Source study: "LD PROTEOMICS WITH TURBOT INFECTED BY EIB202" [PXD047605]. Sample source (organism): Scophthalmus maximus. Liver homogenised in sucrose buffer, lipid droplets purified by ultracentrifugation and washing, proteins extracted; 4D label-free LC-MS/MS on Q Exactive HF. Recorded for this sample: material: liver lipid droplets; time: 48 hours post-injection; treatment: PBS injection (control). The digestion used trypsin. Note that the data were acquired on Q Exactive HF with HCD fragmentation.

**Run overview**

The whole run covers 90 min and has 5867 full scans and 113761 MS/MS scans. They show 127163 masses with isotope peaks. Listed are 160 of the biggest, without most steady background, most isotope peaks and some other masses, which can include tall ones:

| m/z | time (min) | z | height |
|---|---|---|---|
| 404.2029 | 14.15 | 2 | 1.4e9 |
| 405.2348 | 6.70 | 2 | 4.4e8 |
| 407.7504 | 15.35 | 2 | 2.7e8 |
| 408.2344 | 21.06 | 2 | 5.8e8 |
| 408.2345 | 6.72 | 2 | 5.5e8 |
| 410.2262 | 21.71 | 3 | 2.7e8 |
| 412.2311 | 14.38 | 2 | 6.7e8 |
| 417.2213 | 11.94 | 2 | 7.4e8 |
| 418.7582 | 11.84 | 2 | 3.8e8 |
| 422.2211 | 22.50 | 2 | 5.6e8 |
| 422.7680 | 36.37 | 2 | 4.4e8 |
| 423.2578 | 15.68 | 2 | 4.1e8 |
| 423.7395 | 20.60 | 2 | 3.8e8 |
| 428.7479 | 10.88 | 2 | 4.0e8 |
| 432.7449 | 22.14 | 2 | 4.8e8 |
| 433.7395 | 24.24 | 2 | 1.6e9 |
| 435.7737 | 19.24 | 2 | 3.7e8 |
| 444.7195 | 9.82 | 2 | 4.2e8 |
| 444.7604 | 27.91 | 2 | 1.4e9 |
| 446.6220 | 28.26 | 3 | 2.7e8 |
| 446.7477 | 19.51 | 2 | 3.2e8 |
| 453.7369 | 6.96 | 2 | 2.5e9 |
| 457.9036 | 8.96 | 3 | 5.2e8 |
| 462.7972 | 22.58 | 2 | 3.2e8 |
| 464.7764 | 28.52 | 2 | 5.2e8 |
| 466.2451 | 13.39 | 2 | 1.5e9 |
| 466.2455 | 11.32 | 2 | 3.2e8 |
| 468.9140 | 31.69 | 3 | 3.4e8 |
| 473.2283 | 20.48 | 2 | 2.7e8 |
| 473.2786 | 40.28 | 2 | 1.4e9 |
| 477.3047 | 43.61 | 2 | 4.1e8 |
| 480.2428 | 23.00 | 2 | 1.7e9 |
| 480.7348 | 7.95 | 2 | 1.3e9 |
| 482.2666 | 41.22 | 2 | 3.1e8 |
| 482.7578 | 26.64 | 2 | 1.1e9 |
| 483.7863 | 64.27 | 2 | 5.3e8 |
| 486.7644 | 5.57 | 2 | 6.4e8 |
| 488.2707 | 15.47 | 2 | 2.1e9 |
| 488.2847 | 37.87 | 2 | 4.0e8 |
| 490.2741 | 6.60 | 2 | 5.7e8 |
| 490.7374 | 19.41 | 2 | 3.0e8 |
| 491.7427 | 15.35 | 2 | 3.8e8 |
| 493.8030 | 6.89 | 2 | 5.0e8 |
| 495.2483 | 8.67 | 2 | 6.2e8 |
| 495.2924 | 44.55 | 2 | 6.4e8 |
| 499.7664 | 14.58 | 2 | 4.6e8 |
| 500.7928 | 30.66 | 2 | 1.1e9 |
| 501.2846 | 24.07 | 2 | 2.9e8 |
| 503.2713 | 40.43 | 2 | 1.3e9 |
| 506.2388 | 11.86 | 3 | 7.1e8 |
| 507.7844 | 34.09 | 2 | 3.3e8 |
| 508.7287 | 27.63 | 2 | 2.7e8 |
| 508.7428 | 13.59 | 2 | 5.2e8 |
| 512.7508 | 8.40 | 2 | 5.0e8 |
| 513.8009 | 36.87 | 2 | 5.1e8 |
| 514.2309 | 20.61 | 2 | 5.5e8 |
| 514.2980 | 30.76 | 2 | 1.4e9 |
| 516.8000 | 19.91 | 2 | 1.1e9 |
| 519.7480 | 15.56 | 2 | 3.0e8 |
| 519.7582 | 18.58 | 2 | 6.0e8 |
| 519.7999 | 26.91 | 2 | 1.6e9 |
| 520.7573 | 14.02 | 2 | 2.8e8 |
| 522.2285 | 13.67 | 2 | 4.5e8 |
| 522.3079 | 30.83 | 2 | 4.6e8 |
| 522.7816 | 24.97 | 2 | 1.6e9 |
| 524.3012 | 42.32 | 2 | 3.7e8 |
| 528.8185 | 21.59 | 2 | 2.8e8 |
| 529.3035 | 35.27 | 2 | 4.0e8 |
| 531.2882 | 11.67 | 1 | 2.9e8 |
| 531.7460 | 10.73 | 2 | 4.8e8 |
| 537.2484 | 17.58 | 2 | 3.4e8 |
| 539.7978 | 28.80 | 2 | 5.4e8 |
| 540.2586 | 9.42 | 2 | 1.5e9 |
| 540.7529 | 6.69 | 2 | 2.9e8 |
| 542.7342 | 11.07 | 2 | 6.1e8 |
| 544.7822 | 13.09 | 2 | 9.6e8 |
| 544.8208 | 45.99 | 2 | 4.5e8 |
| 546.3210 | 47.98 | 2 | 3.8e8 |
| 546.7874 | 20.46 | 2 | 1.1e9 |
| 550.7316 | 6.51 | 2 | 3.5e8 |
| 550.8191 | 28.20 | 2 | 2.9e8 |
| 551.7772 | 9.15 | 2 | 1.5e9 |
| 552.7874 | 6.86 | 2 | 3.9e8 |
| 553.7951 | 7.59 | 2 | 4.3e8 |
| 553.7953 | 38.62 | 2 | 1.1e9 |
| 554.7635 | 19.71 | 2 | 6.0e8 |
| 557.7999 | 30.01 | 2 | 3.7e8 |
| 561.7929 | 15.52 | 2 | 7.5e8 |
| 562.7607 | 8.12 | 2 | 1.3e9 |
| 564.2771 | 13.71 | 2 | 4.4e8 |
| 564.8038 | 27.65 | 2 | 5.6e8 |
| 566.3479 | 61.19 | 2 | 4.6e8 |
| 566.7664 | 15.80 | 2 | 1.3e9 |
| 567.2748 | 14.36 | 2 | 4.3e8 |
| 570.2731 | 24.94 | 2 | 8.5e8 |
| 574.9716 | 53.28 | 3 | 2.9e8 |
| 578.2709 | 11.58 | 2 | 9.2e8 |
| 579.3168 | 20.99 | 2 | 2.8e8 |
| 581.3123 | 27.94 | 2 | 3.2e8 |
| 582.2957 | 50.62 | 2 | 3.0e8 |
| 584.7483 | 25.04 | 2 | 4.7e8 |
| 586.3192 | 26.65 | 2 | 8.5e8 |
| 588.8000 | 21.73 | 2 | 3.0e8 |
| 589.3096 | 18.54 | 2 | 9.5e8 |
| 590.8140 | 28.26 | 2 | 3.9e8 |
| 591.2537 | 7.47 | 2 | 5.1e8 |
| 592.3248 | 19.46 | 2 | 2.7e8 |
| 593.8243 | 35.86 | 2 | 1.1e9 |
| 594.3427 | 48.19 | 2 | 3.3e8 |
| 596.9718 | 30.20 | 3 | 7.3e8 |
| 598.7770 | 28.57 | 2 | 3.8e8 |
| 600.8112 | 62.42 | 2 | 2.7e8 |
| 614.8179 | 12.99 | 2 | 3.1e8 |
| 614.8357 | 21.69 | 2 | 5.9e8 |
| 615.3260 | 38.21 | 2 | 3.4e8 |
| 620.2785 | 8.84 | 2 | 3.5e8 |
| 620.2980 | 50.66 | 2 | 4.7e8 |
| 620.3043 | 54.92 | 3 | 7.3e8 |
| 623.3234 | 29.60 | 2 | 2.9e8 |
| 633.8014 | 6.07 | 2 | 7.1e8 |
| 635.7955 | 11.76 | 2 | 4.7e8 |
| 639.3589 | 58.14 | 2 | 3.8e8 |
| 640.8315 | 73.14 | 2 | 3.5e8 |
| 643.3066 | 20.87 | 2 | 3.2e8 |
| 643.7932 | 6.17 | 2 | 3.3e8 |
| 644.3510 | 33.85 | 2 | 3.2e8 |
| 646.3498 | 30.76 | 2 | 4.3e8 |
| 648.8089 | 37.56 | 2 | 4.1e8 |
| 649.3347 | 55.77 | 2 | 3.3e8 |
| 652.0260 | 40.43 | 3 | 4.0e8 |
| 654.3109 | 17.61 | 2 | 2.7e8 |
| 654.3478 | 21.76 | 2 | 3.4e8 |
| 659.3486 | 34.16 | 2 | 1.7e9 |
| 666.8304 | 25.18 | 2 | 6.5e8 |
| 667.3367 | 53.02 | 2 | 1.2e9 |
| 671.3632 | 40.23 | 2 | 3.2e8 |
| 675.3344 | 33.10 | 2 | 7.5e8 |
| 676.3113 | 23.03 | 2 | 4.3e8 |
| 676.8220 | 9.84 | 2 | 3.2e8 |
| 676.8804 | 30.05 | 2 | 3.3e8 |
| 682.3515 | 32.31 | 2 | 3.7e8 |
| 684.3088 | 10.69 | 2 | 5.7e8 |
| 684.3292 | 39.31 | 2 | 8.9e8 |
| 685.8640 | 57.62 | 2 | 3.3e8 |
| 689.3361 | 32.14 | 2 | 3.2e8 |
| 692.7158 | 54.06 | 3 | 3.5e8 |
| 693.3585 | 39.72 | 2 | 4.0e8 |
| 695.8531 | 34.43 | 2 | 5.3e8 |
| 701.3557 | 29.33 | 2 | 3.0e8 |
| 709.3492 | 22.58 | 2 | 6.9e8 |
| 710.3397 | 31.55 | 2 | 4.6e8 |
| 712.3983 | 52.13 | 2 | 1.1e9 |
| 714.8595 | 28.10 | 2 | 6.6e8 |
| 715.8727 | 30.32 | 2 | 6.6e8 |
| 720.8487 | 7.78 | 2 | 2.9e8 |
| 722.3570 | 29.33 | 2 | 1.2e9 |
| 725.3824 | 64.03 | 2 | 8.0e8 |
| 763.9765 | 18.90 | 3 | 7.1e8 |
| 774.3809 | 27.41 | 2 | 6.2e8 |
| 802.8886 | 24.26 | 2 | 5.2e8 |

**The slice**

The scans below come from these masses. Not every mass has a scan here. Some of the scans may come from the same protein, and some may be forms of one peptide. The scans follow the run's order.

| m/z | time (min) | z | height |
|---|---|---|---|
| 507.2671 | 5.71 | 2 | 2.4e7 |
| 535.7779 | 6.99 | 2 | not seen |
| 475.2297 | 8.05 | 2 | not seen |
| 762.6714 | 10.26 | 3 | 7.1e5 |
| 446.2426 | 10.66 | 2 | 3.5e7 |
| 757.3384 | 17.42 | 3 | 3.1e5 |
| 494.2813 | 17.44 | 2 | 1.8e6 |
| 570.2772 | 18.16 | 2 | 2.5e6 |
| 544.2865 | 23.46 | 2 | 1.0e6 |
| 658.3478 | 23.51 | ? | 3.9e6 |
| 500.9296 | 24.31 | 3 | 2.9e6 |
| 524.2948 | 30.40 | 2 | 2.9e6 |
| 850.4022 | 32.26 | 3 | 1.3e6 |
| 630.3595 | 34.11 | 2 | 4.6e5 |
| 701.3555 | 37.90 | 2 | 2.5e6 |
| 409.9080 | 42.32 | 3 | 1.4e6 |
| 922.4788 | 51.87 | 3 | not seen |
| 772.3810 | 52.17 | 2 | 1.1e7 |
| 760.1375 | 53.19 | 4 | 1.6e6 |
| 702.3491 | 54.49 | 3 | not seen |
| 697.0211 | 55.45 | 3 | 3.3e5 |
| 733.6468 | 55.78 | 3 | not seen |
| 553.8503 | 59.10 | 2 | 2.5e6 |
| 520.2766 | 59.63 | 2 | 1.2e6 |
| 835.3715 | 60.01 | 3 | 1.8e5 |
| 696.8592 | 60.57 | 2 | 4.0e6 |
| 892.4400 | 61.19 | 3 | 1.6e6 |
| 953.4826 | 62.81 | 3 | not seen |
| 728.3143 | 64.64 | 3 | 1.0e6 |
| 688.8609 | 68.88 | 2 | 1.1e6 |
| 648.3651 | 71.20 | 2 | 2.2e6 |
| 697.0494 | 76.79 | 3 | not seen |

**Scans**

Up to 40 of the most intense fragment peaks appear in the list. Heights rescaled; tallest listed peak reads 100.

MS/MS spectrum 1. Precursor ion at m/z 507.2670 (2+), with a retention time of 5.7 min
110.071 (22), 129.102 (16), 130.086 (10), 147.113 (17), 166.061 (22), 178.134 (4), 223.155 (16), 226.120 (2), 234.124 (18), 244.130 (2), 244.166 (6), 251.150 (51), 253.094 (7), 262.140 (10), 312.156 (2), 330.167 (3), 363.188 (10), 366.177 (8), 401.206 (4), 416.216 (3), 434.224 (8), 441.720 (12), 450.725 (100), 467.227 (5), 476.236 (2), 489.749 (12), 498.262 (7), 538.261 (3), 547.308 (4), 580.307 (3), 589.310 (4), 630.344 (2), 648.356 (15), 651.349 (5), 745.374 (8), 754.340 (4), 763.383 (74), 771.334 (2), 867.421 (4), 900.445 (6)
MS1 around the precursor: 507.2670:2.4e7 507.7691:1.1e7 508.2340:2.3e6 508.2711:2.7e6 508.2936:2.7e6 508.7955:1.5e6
Ranking:
1. LHDTLATDK, probability 99%
Labelled peaks:
immonium H 110.071
y1-H2O 129.102
y1-NH3 130.086
y1 147.113
a2 223.155
y2-H2O 244.130
b2 251.150
int(HD) 253.094
y2 262.140
int(DTL-H2O) 312.156
int(DTL) 330.167
y3 363.188
b3 366.177
int(DTLA) 401.206
y4-H2O 416.216
y4 434.224
y8-H2O 2+ 441.720
y8 2+ 450.725
b4 467.227
p-H2O 2+ 498.262
y5 547.308
b5 580.307
y6-H2O 630.344
y6 648.356
b6 651.349
y7-H2O 745.374
y7 763.383
b8 867.421
y8 900.445

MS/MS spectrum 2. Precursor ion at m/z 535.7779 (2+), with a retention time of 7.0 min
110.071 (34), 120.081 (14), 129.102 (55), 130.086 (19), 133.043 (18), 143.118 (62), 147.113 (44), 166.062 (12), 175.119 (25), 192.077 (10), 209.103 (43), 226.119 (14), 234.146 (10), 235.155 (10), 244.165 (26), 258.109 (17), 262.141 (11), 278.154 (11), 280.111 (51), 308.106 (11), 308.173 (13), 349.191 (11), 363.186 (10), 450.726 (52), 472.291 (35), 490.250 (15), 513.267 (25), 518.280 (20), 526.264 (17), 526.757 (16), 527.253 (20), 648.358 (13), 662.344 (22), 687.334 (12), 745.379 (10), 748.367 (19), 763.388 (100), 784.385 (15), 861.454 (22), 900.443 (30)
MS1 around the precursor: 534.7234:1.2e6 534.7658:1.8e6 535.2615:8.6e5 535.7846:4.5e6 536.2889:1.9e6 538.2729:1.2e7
Relative to scan 1, this peptide measures about 57.02 Da heavier. Recurring here: scan 1's y1, y2, y3, y6, y7, y8 and y8 2+. Shifted by that mass: scan 1's b2 to 308.173.
Ranking:
1. [+57.0215]-LHDTLATDK, probability 85%
Labelled peaks:
immonium H 110.071
y1-H2O 129.102
y1-NH3 130.086
a1 143.118
y1 147.113
y4-NH3 2+ 209.103
y2 262.141
b2 308.173
y3 363.186
y8 2+ 450.726
y6 648.358
y7-H2O 745.379
y7 763.388
y8 900.443

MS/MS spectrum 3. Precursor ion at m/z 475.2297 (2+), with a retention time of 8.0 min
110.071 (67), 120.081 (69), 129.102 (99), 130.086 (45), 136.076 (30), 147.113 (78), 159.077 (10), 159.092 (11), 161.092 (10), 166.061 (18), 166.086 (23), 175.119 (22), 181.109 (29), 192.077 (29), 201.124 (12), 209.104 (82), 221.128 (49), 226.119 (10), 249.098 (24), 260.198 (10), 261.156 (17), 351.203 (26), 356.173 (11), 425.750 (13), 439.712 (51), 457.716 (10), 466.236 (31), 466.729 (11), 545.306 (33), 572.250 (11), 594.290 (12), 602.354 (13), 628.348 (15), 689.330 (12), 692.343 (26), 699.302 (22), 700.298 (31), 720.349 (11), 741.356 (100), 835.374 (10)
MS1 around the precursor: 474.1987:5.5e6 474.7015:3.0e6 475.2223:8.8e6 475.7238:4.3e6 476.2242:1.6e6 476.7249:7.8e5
Ranking:
1. AHFQDGFK, probability 99%
Labelled peaks:
immonium H 110.071
immonium F 120.081
y1-H2O 129.102
y1-NH3 130.086
y1 147.113
a2 181.109
b2 209.104
y3 351.203
b3 356.173
y7 2+ 439.712
y5 594.290
y6 741.356

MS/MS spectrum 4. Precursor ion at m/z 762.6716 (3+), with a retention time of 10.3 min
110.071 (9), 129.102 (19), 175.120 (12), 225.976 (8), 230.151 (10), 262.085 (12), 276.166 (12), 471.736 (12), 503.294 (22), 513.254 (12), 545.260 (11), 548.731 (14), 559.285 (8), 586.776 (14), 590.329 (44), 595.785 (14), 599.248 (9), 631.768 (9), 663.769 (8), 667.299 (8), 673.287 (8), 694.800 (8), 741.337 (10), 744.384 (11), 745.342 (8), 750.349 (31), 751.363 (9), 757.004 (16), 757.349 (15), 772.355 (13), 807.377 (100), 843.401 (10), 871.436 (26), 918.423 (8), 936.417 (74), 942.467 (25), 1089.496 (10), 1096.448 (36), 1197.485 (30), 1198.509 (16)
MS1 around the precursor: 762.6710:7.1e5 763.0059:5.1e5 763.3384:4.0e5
Ranking:
1. TKHEFEVAM[+15.9949]TC[+57.0215]EGC[+57.0215]SGAVTR, probability 99%
Labelled peaks:
immonium H 110.071
y1 175.120
b2 230.151
int(TC[+57.0215]) 262.085
y2 276.166
b8 2+ 471.736
y5 503.294
b9 2+ 545.260
y10 2+ 548.731
b10-H2O 2+ 586.776
y6 590.329
b10 2+ 595.785
y11 2+ 599.248
y12-H2O 2+ 663.769
p-CH4SO 3+ 741.337
y7 750.349
p-NH3 3+ 757.004
b6 772.355
y8 807.377
b7 871.436
y9-H2O 918.423
y9 936.417
b8 942.467
b9 1089.496
y10 1096.448
y11 1197.485

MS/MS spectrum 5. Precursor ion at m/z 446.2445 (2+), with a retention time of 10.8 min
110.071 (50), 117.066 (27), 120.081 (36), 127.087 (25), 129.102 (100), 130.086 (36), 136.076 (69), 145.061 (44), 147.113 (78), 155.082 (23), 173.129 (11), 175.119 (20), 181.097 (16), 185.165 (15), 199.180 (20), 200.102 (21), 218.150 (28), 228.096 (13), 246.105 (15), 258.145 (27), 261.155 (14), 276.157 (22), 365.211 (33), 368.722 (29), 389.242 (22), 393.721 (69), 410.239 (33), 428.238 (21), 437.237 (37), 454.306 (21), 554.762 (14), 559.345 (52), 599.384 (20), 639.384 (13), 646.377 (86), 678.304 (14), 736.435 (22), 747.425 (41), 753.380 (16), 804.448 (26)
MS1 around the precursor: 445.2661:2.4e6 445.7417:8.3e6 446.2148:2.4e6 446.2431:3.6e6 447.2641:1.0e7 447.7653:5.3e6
Ranking:
1. SGTSGLLEK, probability 99%
Labelled peaks:
a2 117.066
y1-H2O 129.102
y1-NH3 130.086
b2 145.061
y1 147.113
b3-H2O 228.096
b3 246.105
y2-H2O 258.145
y2 276.157
y7-H2O 2+ 365.211
y3 389.242
y8-H2O 2+ 393.721
p-H2O 2+ 437.237
y5 559.345
y6 646.377
y7 747.425
y8 804.448

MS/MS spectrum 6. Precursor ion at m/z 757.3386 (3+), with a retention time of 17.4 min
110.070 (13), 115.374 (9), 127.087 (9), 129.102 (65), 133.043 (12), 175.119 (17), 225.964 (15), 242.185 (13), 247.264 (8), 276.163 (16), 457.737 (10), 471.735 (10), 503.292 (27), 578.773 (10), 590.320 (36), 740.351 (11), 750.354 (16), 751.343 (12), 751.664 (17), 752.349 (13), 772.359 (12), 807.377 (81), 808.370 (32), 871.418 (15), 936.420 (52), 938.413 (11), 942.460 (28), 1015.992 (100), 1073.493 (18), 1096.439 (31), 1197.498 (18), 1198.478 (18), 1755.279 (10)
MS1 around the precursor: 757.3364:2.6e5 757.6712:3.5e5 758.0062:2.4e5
Compared with scan 4, the neutral mass is about 16.00 Da lighter. Shared peaks include that scan's y2, y5, y6, y7, y8, y9, y10 and y11. Moved by the same mass: that scan's b9 to 1073.493.
Ranking:
1. TKHEFEVAMTC[+57.0215]EGC[+57.0215]SGAVTR, probability 98%
Labelled peaks:
immonium H 110.070
immonium C(cam) 133.043
y1 175.119
y2 276.163
b8 2+ 471.735
y5 503.292
b10-H2O 2+ 578.773
y6 590.320
y7 750.354
p-H2O 3+ 751.343
p-NH3 3+ 751.664
b6 772.359
y8 807.377
b7 871.418
y9 936.420
b8 942.460
b9 1073.493
y10 1096.439
y11 1197.498

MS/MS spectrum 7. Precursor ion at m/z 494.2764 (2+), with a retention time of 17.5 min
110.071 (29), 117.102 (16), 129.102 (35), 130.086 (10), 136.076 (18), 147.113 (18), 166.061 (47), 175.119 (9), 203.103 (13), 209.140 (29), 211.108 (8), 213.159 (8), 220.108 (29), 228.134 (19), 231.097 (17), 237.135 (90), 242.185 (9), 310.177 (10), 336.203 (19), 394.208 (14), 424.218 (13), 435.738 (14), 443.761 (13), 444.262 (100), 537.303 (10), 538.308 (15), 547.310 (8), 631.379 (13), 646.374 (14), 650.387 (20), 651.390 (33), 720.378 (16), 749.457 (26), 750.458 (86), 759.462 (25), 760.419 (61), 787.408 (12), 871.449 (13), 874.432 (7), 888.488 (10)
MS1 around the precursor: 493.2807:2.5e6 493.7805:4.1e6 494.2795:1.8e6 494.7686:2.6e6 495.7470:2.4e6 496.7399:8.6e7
Ranking:
1. VQEETLLR, probability 85%
Labelled peaks:
y1 175.119
b2-NH3 211.108
b2 228.134
y7-H2O 2+ 435.738
y5 631.379
y6 760.419
y7-NH3 871.449
y7 888.488
Probable co-eluting peptide: VHVILNYK, 2+, precursor 493.30. Ions: y1 147.113, b2 237.135, y2 310.177, b3 336.203, y3 424.218, y4 537.303, y5 650.387, y6 749.457

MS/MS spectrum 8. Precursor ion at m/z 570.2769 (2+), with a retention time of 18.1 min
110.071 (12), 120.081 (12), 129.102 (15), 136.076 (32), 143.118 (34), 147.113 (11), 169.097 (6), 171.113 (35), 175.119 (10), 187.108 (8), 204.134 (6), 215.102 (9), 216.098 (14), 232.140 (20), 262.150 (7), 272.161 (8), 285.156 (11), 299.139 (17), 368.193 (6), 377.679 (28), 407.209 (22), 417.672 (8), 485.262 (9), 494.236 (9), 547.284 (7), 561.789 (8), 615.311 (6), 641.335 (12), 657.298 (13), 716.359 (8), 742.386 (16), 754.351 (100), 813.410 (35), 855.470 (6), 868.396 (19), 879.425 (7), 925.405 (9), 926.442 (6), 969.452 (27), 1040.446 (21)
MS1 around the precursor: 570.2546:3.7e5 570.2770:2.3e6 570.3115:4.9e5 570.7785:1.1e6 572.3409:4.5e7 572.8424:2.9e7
Ranking:
1. VATNPYFDGR, probability 99%
Labelled peaks:
immonium F 120.081
immonium Y 136.076
a2 143.118
b2 171.113
y1 175.119
int(TN) 216.098
y2 232.140
b3 272.161
b4-H2O 368.193
y6 2+ 377.679
y4 494.236
y5 657.298
y6 754.351
y7 868.396

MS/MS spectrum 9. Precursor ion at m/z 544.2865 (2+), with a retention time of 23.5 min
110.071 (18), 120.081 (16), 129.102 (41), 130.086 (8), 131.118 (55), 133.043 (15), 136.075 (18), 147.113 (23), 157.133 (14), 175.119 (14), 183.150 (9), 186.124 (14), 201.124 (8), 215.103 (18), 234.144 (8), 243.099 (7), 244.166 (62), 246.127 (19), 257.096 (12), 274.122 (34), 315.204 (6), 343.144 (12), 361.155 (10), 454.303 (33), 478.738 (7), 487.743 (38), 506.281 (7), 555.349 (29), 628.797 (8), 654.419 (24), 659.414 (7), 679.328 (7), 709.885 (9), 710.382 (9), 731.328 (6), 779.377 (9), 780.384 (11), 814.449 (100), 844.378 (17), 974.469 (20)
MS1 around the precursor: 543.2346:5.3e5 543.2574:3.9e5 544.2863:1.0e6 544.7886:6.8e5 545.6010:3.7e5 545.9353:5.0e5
Ranking:
1. LC[+57.0215]C[+57.0215]VTPLPK, probability 99%
Labelled peaks:
y1-H2O 129.102
y1-NH3 130.086
immonium C(cam) 133.043
y1 147.113
int(VT) 201.124
y2 244.166
a2 246.127
b2 274.122
int(C[+57.0215]VT-H2O) 343.144
int(C[+57.0215]VT) 361.155
y4 454.303
y8-H2O 2+ 478.738
y8 2+ 487.743
y5 555.349
y6 654.419
b6 731.328
y7 814.449

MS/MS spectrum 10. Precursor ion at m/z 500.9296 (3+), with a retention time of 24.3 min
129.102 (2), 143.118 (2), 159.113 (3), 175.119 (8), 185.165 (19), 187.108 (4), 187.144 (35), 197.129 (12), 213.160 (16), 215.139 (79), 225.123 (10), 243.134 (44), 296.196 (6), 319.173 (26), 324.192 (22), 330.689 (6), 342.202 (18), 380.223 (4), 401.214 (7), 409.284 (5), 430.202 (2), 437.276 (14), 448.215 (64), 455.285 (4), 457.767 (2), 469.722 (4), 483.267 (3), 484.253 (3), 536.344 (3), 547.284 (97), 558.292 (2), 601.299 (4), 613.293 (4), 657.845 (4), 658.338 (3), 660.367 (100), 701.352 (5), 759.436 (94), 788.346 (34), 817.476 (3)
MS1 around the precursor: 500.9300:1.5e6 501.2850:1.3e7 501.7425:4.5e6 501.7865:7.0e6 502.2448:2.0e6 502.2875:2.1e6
Ranking:
1. VSLEALM[+15.9949]KPDPER, probability 90%
Labelled peaks:
a2 159.113
y1 175.119
b2 187.108
y3 401.214
y10 2+ 601.299
y5 613.293
y11 2+ 657.845
y12 2+ 701.352
Probable co-eluting peptide: EIVLVEGSR, 2+, precursor 501.28. Ions: b2 243.134, y3 319.173, b3 342.202, y4 448.215, b4 455.285, y5 547.284, y6 660.367, y7 759.436

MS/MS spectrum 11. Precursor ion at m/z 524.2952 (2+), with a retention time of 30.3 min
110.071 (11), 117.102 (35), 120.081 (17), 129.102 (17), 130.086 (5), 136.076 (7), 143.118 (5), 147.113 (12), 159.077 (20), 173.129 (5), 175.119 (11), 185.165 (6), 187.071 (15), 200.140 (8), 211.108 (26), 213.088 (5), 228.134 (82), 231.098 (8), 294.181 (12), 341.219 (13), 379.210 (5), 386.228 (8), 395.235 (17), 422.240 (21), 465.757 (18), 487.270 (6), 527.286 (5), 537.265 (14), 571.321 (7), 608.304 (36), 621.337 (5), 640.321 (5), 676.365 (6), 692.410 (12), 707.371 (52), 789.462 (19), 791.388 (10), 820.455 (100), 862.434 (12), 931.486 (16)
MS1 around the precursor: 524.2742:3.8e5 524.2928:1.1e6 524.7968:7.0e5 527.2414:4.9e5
Ranking:
1. VQLVADGAFK, probability 99%
Labelled peaks:
immonium F 120.081
y1-H2O 129.102
y1-NH3 130.086
y1 147.113
int(AD-CO) 159.077
int(AD) 187.071
a2 200.140
b2-NH3 211.108
b2 228.134
y2 294.181
b3 341.219
y4 422.240
y9-H2O 2+ 465.757
y5 537.265
y6 608.304
y7 707.371
y8 820.455
y9-NH3 931.486

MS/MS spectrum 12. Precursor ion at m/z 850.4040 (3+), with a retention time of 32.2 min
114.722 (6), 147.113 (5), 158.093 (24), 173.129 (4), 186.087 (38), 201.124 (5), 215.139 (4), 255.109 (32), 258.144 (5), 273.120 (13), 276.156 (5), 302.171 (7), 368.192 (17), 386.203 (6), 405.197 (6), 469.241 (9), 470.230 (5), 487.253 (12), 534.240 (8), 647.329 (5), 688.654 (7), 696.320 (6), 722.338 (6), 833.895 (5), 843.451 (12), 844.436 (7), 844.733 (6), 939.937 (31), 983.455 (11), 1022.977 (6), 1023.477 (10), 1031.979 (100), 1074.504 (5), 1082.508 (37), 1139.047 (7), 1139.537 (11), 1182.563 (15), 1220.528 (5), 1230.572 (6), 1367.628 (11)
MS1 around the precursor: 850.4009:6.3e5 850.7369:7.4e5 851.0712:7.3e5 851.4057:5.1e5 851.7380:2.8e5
Ranking:
1. NASLTPSPDEGIHEEEPVIEEEK, probability 99%
Labelled peaks:
y1 147.113
a2 158.093
int(SL-CO) 173.129
b2 186.087
int(SL) 201.124
int(LT) 215.139
b3-H2O 255.109
y2-H2O 258.144
b3 273.120
y2 276.156
int(SLT) 302.171
b4-H2O 368.192
b4 386.203
y3 405.197
b5-H2O 469.241
b5-NH3 470.230
b5 487.253
y4 534.240
y5 647.329
y14 2+ 833.895
y7 843.451
p-NH3 3+ 844.733
y16 2+ 939.937
y17 2+ 983.455
y18-H2O 2+ 1022.977
y18-NH3 2+ 1023.477
y18 2+ 1031.979
y19 2+ 1082.508
y20 2+ 1139.047
b12 1182.563
y10 1230.572
y11 1367.628

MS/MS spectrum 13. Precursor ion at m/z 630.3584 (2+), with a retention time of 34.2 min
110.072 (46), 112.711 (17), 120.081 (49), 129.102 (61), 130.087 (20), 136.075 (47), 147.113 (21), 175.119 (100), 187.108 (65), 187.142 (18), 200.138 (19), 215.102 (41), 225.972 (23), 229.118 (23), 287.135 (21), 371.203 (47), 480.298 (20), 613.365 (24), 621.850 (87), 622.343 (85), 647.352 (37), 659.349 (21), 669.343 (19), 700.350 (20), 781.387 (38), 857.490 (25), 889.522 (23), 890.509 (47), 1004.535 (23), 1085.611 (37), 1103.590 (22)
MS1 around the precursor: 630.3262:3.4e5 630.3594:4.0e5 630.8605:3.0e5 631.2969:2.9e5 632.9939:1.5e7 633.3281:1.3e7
Ranking:
1. RVDYIPLVER, probability 99%
Labelled peaks:
immonium Y 136.075
y1 175.119
int(VD-CO) 187.108
int(VD) 215.102
int(VE) 229.118
y2-NH3 287.135
b3 371.203
y5 613.365
p-NH3 2+ 621.850
b5 647.352
b7 857.490
y7 889.522
y8 1004.535
b9 1085.611
y9 1103.590

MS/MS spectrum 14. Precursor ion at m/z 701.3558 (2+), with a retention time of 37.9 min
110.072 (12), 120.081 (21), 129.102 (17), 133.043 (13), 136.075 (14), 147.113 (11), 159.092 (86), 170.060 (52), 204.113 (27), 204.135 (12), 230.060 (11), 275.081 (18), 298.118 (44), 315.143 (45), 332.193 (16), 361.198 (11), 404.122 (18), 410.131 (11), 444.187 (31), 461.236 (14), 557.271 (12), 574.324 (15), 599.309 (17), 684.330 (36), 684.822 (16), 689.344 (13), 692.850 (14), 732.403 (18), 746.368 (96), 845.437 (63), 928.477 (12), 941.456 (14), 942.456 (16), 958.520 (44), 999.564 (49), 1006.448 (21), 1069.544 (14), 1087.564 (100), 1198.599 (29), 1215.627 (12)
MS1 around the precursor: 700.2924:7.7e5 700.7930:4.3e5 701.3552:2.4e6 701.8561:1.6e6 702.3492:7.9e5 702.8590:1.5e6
Ranking:
1. WQELVGDIEQGK, probability 99%
Labelled peaks:
y1-H2O 129.102
y1 147.113
immonium W 159.092
y2 204.135
b2-NH3 298.118
b2 315.143
y3 332.193
b3 444.187
y4 461.236
b4 557.271
y5 574.324
y11-H2O 2+ 599.309
y6 689.344
y7 746.368
y8 845.437
y9 958.520
y10-H2O 1069.544
y10 1087.564
y11-NH3 1198.599
y11 1215.627

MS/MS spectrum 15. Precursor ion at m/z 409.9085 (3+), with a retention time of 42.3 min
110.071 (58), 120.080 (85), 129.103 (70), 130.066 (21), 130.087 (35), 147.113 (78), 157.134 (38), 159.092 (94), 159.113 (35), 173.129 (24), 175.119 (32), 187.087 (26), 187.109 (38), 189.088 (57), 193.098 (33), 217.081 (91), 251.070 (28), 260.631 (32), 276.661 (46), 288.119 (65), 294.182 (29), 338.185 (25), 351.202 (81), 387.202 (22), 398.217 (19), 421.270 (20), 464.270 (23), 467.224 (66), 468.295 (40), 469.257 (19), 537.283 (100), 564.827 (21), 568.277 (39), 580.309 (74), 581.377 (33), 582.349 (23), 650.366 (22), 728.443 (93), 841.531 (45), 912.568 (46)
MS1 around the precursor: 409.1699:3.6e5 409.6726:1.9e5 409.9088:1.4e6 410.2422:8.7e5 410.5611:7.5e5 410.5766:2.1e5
Ranking:
1. VSEALFLHALK, probability 99%
Labelled peaks:
immonium H 110.071
immonium F 120.080
y1-H2O 129.103
y1-NH3 130.087
y1 147.113
a2 159.113
b2 187.109
int(SEA) 288.119
int(FLH) 398.217
y7 2+ 421.270
y4 468.295
int(FLHA) 469.257
y10 2+ 564.827
y5 581.377
y6 728.443
y7 841.531
y8 912.568
Probable co-eluting peptide: TVHEILWGFK, 3+, precursor 410.56. Ions: y2 294.182, b3 338.185, y3 351.202, b4 467.224, y4 537.283, b5 580.309, y5 650.366

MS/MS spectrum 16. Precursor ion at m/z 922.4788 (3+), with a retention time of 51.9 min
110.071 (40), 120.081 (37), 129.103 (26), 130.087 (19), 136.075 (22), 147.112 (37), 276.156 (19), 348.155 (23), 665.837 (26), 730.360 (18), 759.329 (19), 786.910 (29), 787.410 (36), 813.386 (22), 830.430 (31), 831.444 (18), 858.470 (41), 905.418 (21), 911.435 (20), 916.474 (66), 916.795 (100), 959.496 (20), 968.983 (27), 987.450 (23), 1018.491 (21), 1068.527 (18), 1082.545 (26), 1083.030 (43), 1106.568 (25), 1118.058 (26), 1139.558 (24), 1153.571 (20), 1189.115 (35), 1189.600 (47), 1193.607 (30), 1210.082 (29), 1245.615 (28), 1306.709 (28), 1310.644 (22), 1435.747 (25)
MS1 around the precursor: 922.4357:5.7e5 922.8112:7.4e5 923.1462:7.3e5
Ranking:
1. ARPIQIVVANEDEHSFELDAAALEK, probability 90%
Labelled peaks:
immonium H 110.071
immonium F 120.081
y1-H2O 129.103
y1-NH3 130.087
y1 147.112
y2 276.156
y12 2+ 665.837
y13 2+ 730.360
b14 2+ 786.910
b14 2+ iso1 787.410
b15 2+ 830.430
p-H2O 3+ 916.474
p-NH3 3+ 916.795
y9 959.496
b19 2+ 1082.545
y10 1106.568
b20 2+ 1118.058
b21 2+ 1153.571
b22 2+ 1189.115
y11 1193.607
b23 2+ 1245.615
b12 1306.709
b13 1435.747

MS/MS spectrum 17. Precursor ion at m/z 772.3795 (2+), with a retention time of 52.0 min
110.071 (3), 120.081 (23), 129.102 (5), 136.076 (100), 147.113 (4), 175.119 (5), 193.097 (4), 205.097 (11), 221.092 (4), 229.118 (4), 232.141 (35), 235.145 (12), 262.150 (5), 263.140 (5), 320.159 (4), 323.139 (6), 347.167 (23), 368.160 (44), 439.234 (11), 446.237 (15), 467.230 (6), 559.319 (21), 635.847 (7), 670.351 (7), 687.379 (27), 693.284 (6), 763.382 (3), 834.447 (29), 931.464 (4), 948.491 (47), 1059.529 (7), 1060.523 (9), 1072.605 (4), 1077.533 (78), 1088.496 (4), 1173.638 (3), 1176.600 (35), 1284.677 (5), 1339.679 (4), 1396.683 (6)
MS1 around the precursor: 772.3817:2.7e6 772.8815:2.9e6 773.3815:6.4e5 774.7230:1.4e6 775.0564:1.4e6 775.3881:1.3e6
Ranking:
1. FGYVENFQLVDGR, probability 99%
Labelled peaks:
immonium F 120.081
immonium Y 136.076
y1 175.119
int(GY-CO) 193.097
b2 205.097
int(GY) 221.092
int(VE) 229.118
y2 232.141
int(YV-CO) 235.145
int(YV) 263.140
int(GYV) 320.159
y3 347.167
b3 368.160
a4 439.234
y4 446.237
b4 467.230
y5 559.319
y6-NH3 670.351
y6 687.379
b6-NH3 693.284
p-H2O 2+ 763.382
y7 834.447
y8-NH3 931.464
y8 948.491
y9-H2O 1059.529
y9 1077.533
y10 1176.600
y12 1396.683

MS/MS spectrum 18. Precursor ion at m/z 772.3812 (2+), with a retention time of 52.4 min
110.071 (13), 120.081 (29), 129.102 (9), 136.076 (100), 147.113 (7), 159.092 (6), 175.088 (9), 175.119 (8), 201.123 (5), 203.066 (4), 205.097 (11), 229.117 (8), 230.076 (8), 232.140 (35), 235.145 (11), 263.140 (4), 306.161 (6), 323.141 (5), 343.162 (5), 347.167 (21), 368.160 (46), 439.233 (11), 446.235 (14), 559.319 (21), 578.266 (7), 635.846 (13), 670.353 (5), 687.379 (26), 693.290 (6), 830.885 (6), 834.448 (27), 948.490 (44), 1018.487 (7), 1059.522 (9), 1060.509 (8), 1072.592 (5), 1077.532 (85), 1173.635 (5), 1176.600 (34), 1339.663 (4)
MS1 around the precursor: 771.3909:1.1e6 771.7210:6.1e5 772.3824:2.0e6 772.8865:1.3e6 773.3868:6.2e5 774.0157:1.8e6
The same precursor as scan 17 and at about the same time. The peaks in common include scan 17's y3, y4, y5, y6, y7, y8, y9 and y10.
Ranking:
1. FGYVENFQLVDGR, probability 99%
Labelled peaks:
immonium F 120.081
immonium Y 136.076
y1 175.119
int(VE-CO) 201.123
b2 205.097
int(VE) 229.117
y2 232.140
int(YV-CO) 235.145
int(YV) 263.140
int(VEN) 343.162
y3 347.167
b3 368.160
y4 446.235
y5 559.319
b5-H2O 578.266
y6-NH3 670.353
y6 687.379
b6-NH3 693.290
y7 834.448
y8 948.490
y9-H2O 1059.522
y9-NH3 1060.509
y9 1077.532
y10 1176.600
y11 1339.663

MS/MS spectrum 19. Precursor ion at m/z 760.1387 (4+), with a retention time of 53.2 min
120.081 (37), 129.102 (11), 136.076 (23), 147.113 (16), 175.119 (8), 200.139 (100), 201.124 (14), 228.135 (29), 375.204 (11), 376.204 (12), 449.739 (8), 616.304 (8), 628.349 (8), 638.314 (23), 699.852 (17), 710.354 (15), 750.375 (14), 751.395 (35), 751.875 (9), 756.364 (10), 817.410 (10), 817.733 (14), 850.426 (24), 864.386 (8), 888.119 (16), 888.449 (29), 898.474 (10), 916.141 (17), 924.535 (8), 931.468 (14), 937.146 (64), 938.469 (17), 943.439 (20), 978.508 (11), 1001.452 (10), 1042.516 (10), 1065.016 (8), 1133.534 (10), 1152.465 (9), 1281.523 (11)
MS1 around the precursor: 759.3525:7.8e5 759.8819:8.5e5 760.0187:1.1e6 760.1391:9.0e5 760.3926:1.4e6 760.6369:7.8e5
Ranking:
1. NIFLVALHKDPAGM[+15.9949]DPDHTWQLSSSLK isolated at M+1, probability 85%
Labelled peaks:
immonium F 120.081
y1-H2O 129.102
y1 147.113
a2 200.139
int(LS) 201.124
b2 228.135
b3 375.204
y12 2+ 699.852
y22 3+ 817.410
y23 3+ 850.426
y24 3+ 888.119
y24 3+ iso1 888.449
y25 3+ 937.146
y17 2+ 943.439
y19 2+ 1065.016
y20 2+ 1133.534

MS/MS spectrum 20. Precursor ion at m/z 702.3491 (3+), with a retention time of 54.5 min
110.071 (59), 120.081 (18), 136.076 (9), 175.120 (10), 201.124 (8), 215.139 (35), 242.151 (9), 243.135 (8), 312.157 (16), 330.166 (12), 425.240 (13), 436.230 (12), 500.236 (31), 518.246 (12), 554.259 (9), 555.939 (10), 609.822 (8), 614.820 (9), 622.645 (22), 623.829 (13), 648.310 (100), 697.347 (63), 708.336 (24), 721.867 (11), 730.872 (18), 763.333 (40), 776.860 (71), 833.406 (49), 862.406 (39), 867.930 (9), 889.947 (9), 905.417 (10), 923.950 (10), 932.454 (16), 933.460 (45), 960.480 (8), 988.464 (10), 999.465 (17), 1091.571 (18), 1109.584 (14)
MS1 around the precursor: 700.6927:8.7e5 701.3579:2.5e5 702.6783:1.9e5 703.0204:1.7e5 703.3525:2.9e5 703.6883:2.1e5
Ranking: unassigned

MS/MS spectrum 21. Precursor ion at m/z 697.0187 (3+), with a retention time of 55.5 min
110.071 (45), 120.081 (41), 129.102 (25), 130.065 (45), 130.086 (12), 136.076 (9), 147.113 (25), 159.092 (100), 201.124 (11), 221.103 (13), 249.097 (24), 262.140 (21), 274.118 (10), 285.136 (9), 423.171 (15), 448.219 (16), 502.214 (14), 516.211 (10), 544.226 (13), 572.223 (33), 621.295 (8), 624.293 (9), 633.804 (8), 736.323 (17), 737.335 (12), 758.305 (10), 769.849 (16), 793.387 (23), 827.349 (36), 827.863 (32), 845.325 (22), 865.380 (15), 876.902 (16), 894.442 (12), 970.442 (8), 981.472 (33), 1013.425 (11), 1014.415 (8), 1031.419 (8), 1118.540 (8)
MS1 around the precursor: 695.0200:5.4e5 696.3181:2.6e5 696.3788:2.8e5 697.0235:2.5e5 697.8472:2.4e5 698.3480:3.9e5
Ranking:
1. LKLPLAETEDLEDDSFPR isolated at M+1, probability 60%
Labelled peaks:
immonium F 120.081
y5 621.295
y6 736.323
y7 865.380

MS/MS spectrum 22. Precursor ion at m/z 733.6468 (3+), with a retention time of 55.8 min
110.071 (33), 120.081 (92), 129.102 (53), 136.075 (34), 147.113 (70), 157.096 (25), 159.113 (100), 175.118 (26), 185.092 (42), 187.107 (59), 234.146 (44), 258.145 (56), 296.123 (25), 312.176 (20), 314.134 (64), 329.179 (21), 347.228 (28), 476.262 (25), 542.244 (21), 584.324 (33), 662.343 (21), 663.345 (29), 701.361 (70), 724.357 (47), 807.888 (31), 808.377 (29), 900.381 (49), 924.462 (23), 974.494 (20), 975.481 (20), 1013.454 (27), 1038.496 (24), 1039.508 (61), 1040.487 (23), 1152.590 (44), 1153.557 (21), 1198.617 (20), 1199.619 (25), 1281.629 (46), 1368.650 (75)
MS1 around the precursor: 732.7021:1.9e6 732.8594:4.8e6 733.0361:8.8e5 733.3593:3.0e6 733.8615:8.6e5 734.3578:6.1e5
Ranking:
1. SVAAFFDEDGM[+15.9949]LSM[+15.9949]DQFEK, probability 90%
Labelled peaks:
immonium F 120.081
y1-H2O 129.102
y1 147.113
a2 159.113
b2 187.107
b3 258.145
b4 329.179
y7 900.381
y8 1013.454

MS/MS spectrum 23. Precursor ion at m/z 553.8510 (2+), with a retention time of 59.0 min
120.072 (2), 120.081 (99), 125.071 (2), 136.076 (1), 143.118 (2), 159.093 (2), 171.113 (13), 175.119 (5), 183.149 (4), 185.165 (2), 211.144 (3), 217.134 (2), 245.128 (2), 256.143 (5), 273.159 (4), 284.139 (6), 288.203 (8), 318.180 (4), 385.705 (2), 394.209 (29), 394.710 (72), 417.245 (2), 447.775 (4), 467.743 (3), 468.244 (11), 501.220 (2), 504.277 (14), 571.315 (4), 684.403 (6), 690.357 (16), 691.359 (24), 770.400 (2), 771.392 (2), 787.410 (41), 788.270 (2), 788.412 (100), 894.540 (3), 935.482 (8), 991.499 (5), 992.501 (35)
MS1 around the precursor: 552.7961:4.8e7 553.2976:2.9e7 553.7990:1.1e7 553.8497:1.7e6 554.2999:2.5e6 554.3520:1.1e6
Ranking:
1. LVPLLLAPDR, probability 60%
Labelled peaks:
y1 175.119
a2 185.165
y8 2+ 447.775
y5 571.315
y6 684.403
y8 894.540

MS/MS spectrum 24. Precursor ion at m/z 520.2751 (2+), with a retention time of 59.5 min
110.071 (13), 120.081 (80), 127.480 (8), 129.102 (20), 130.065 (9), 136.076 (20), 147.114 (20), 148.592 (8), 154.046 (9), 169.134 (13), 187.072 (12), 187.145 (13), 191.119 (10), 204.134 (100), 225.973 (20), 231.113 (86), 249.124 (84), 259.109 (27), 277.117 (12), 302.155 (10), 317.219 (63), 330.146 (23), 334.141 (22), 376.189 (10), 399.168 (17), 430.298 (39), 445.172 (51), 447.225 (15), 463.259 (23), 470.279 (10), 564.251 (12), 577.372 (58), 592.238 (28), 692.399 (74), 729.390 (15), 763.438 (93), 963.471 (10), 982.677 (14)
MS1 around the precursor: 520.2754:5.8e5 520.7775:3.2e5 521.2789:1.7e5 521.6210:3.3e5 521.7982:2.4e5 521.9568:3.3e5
Ranking:
1. EFADFLLGK, probability 99%
Labelled peaks:
immonium F 120.081
y1-H2O 129.102
y1 147.114
int(AD) 187.072
y2 204.134
a2 249.124
b2-H2O 259.109
b2 277.117
y3 317.219
b3-H2O 330.146
int(FAD) 334.141
int(DFL) 376.189
y4 430.298
b4-H2O 445.172
int(ADFL) 447.225
y5 577.372
b5-H2O 592.238
y6 692.399
y7 763.438

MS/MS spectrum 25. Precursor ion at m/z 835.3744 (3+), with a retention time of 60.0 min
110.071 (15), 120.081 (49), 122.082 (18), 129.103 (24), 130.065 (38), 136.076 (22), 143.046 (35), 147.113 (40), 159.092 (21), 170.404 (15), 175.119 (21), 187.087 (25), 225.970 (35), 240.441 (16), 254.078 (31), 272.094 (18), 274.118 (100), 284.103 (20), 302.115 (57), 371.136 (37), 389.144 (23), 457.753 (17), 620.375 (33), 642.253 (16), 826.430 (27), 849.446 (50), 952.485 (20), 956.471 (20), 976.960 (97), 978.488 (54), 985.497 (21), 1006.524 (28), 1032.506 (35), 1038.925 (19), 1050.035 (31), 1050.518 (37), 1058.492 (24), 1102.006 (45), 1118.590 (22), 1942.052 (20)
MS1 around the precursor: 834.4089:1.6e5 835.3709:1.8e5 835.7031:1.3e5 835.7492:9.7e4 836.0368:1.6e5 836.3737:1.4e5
Ranking:
1. DWSYPYEHDYGLEGGN[+0.9840]NFLVK, probability 85%
Labelled peaks:
immonium H 110.071
immonium F 120.081
y1-H2O 129.103
immonium Y 136.076
y1 147.113
immonium W 159.092
a2 274.118
b2-H2O 284.103
b2 302.115
b3-H2O 371.136
b3 389.144
y5 620.375
int(PYEHD) 642.253
y8 849.446
y17 2+ 976.960
y9 978.488
y18 2+ 1058.492
y19 2+ 1102.006

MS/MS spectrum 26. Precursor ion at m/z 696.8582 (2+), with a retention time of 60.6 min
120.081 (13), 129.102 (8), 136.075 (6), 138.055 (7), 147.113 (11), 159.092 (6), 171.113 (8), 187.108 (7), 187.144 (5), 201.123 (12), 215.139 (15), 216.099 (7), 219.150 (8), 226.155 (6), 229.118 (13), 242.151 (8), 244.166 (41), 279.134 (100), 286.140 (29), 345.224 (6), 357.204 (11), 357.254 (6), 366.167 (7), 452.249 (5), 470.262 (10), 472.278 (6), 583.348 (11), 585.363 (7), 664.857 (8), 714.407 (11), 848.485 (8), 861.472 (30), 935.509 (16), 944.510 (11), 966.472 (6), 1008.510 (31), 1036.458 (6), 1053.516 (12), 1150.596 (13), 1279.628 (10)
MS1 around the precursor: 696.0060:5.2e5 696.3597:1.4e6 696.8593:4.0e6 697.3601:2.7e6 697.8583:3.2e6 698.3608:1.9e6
Ranking:
1. LGDVM[+15.9949]FEIDLPK, probability 99%
Labelled peaks:
immonium F 120.081
y1-H2O 129.102
y1 147.113
b2 171.113
y2-H2O 226.155
y2 244.166
b3 286.140
y3 357.254
y4 472.278
y5 585.363
p-CH4SO 2+ 664.857
y6 714.407
y7 861.472
y8-CH4SO 944.510
y8 1008.510
b9 1036.458
y11 1279.628

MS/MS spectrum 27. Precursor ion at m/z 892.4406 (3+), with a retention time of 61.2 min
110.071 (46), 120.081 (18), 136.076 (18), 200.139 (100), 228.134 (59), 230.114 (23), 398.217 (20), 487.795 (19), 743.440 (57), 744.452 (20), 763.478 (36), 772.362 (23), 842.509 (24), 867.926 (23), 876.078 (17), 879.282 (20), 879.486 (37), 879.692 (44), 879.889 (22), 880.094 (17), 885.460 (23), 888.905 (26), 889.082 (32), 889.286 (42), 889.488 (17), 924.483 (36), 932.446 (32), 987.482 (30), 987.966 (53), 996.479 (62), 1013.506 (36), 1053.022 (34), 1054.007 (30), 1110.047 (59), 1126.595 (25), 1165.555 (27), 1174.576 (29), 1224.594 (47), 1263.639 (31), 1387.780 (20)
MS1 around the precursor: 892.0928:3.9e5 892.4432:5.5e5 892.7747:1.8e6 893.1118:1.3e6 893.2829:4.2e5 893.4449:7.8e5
Ranking:
1. NLTQNIQEDDLQHLQLFTEYGR, probability 99%
Labelled peaks:
immonium H 110.071
immonium F 120.081
immonium Y 136.076
a2 200.139
b2 228.134
int(TQ) 230.114
y6 772.362
y14 2+ 867.926
y15 2+ 932.446
y16-H2O 2+ 987.482
y16-NH3 2+ 987.966
y16 2+ 996.479
y8 1013.506
y17 2+ 1053.022
y18 2+ 1110.047
y9 1126.595
y19-NH3 2+ 1165.555
y20 2+ 1224.594
y10 1263.639

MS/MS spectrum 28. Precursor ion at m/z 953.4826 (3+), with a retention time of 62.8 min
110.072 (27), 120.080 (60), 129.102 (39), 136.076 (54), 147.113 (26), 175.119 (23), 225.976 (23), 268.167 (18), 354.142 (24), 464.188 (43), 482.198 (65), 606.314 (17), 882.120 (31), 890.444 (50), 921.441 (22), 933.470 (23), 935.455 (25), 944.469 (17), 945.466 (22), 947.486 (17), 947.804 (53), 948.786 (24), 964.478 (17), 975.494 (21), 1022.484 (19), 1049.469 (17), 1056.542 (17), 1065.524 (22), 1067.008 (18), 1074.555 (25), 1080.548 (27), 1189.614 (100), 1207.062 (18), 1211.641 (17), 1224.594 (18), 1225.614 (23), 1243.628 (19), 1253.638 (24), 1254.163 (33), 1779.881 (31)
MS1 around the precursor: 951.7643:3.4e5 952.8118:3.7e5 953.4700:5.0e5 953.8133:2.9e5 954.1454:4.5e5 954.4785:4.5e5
Ranking: no confident match

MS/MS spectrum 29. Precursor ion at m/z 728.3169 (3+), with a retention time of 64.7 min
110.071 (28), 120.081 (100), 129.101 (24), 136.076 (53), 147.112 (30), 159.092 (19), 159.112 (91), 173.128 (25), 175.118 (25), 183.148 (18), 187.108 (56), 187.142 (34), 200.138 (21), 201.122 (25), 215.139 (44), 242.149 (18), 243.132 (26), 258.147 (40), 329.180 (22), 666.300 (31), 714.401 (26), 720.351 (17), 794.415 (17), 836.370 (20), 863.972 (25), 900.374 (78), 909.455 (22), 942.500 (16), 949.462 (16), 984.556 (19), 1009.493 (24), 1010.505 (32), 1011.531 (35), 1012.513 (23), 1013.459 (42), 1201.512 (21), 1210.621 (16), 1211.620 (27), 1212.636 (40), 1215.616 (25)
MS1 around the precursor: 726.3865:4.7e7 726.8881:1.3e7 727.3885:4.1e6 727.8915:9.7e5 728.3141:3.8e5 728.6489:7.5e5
Compared with scan 22, the neutral mass is about 15.99 Da lighter. Recurring here: that scan's b2, b3, b4, y1, y7 and y8.
Ranking:
1. SVAAFFDEDGMLSM[+15.9949]DQFEK, probability 90%
Labelled peaks:
immonium F 120.081
y1-H2O 129.101
y1 147.112
a2 159.112
int(LS-CO) 173.128
b2 187.108
int(LS) 201.122
int(VAA) 242.149
b3 258.147
b4 329.180
y5 666.300
y7-CH4SO 836.370
y7 900.374
y8-CH4SO 949.462
y8 1013.459
y10 1201.512

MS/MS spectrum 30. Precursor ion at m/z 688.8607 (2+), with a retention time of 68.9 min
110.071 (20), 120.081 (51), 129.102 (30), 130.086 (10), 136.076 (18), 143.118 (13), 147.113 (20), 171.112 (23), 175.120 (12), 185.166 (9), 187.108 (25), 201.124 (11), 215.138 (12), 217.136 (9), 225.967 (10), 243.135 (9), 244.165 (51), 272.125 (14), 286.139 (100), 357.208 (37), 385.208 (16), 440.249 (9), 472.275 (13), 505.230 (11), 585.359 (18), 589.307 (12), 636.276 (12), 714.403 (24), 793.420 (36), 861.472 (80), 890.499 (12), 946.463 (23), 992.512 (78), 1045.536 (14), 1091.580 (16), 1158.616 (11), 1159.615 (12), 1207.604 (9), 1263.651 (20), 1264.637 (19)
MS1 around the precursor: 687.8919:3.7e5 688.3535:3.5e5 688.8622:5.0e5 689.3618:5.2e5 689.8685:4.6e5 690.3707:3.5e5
Relative to scan 26, this peptide measures about 16.00 Da lighter. Recurring here: scan 26's b2, b3, y1, y2, y4, y5, y6 and y7. Shifted by that mass: that scan's y8 to 992.512.
Ranking:
1. LGDVMFEIDLPK, probability 99%
Labelled peaks:
immonium F 120.081
y1-H2O 129.102
y1-NH3 130.086
a2 143.118
y1 147.113
b2 171.112
int(EI-CO) 215.138
int(EI) 243.135
y2 244.165
int(GDV) 272.125
b3 286.139
b4 385.208
y4 472.275
int(FEID) 505.230
y5 585.359
y6 714.403
y7 861.472
y8 992.512
y9 1091.580

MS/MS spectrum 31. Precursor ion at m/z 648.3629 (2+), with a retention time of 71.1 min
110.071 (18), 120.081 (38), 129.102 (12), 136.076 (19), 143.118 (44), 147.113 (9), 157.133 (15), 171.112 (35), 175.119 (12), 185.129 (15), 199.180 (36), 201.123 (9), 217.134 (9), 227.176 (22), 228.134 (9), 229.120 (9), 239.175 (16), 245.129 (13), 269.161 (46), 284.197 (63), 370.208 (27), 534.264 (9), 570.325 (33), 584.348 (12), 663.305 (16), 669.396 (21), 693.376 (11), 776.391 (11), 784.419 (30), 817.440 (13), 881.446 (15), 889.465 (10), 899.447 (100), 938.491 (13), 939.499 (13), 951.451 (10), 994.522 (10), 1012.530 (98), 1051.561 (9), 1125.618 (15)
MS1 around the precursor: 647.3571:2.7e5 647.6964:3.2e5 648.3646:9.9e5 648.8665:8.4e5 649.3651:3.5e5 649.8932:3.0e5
Ranking:
1. IAVPEPLNISDK, probability 35%
Labelled peaks:
y1-H2O 129.102
y1 147.113
a2 157.133
b2 185.129
b3 284.197
b8-NH3 817.440
y9-H2O 994.522
y9 1012.530

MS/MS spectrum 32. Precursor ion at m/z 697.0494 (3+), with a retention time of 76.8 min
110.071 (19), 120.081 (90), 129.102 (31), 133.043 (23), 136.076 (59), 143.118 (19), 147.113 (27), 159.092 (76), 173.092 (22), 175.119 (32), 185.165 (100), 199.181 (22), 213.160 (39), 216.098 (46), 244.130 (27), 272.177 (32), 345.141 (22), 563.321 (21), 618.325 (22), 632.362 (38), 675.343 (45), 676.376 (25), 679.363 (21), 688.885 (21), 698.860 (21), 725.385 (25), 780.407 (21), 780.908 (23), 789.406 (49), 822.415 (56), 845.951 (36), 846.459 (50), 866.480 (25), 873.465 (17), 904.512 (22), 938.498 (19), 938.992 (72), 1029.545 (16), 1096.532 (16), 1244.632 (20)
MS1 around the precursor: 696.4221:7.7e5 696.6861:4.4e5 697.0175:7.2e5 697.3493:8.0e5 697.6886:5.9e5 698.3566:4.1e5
Ranking:
1. LVWIESDKDVEVLMATLK, probability 90%
Labelled peaks:
y1-H2O 129.102
y1 147.113
immonium W 159.092
a2 185.165
b2 213.160
y5 563.321
b12-NH3 2+ 698.860
y14-H2O 2+ 780.407
y14-H2O 2+ iso1 780.908
y14 2+ 789.406
y15 2+ 845.951
y15 2+ iso1 846.459
y8 904.512
y16 2+ 938.992

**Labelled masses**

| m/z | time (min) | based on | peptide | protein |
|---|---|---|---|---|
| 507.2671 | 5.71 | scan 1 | LHDTLATDK | Signal peptidase complex subunit 2 (A0A6A4SKY4) |
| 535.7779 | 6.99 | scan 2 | [+57.0215]-LHDTLATDK | Signal peptidase complex subunit 2 (A0A6A4SKY4) |
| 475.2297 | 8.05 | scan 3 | AHFQDGFK | GHDC |
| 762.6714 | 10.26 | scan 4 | TKHEFEVAM[+15.9949]TC[+57.0215]EGC[+57.0215]SGAVTR | atox1 |
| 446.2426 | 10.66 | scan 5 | SGTSGLLEK | Signal peptidase complex subunit 2 (A0A6A4SKY4) |
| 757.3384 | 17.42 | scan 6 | TKHEFEVAMTC[+57.0215]EGC[+57.0215]SGAVTR | atox1 |
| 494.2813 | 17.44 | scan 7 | VQEETLLR | GHDC |
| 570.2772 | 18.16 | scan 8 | VATNPYFDGR | GB1/RHD3-type G domain-containing protein (A0A6A4S4G0) |
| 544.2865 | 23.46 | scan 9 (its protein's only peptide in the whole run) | LC[+57.0215]C[+57.0215]VTPLPK | Sodium-dependent multivitamin transporter-like (A0A6A4RS25) (rests on one peptide) |
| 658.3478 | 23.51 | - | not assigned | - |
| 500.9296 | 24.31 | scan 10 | VSLEALM[+15.9949]KPDPER | GHDC |
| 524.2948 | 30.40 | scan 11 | VQLVADGAFK | GHDC |
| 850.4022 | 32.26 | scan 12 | NASLTPSPDEGIHEEEPVIEEEK | GB1/RHD3-type G domain-containing protein (A0A6A4S4G0) |
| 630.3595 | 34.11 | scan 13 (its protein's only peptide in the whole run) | RVDYIPLVER | ACSS3 (rests on one peptide) |
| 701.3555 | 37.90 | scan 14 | WQELVGDIEQGK | GHDC |
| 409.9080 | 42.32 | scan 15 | VSEALFLHALK | GHDC |
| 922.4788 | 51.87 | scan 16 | ARPIQIVVANEDEHSFELDAAALEK | GB1/RHD3-type G domain-containing protein (A0A6A4S4G0) |
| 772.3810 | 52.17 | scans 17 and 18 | FGYVENFQLVDGR | Signal peptidase complex subunit 2 (A0A6A4SKY4) |
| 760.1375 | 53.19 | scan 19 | NIFLVALHKDPAGM[+15.9949]DPDHTWQLSSSLK isolated at M+1 | Signal peptidase complex subunit 2 (A0A6A4SKY4) |
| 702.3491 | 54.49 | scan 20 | not assigned | - |
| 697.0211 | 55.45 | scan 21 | LKLPLAETEDLEDDSFPR isolated at M+1 (uncertain) | GB1/RHD3-type G domain-containing protein (A0A6A4S4G0), if the peptide is right |
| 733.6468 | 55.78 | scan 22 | SVAAFFDEDGM[+15.9949]LSM[+15.9949]DQFEK | Signal peptidase complex subunit 2 (A0A6A4SKY4) |
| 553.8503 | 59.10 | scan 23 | LVPLLLAPDR (uncertain) | GB1/RHD3-type G domain-containing protein (A0A6A4S4G0), if the peptide is right |
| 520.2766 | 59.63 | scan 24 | EFADFLLGK | GHDC |
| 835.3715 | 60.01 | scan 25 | DWSYPYEHDYGLEGGN[+0.9840]NFLVK | GB1/RHD3-type G domain-containing protein (A0A6A4S4G0) |
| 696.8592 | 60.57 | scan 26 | LGDVM[+15.9949]FEIDLPK | atox1 |
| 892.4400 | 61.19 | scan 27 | NLTQNIQEDDLQHLQLFTEYGR | GB1/RHD3-type G domain-containing protein (A0A6A4S4G0) |
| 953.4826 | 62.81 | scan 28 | not assigned | - |
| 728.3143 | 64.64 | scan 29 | SVAAFFDEDGMLSM[+15.9949]DQFEK | Signal peptidase complex subunit 2 (A0A6A4SKY4) |
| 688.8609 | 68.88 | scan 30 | LGDVMFEIDLPK | atox1 |
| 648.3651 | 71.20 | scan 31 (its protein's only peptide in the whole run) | IAVPEPLNISDK (only a guess) | C2H2-type domain-containing protein (A0A6A4S0S6), if the peptide is right (rests on one peptide) |
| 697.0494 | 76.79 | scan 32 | LVWIESDKDVEVLMATLK | atox1 |

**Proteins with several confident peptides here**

- Scans 1, 2, 5, 17, 18, 19, 22 and 29: 5 peptides of Signal peptidase complex subunit 2 (F2P81_017733, A0A6A4SKY4). These scans cover residues 6-14, 48-60, 109-135, 163-181 and 186-194 of its 197 residues.
- Scans 3, 7, 10, 11, 14, 15 and 24: 7 peptides of GH3 domain containing (GHDC, A0A8D3BE39). These scans cover residues 106-113, 307-318, 331-343, 349-356, 503-513, 591-600 and 627-635 of its 638 residues.
- Scans 4, 6, 26, 30 and 32: 3 peptides of Copper transport protein ATOX1 (atox1, Q27HW9). These scans cover residues 2-21, 26-37 and 39-56 of its 68 residues.
- Scans 8, 12, 16, 25 and 27: 5 peptides of GB1/RHD3-type G domain-containing protein (F2P81_019809, A0A6A4S4G0). These scans cover residues 98-145, 267-288, 308-328 and 366-375 of its 646 residues. Scans 21 and 23 may belong here too.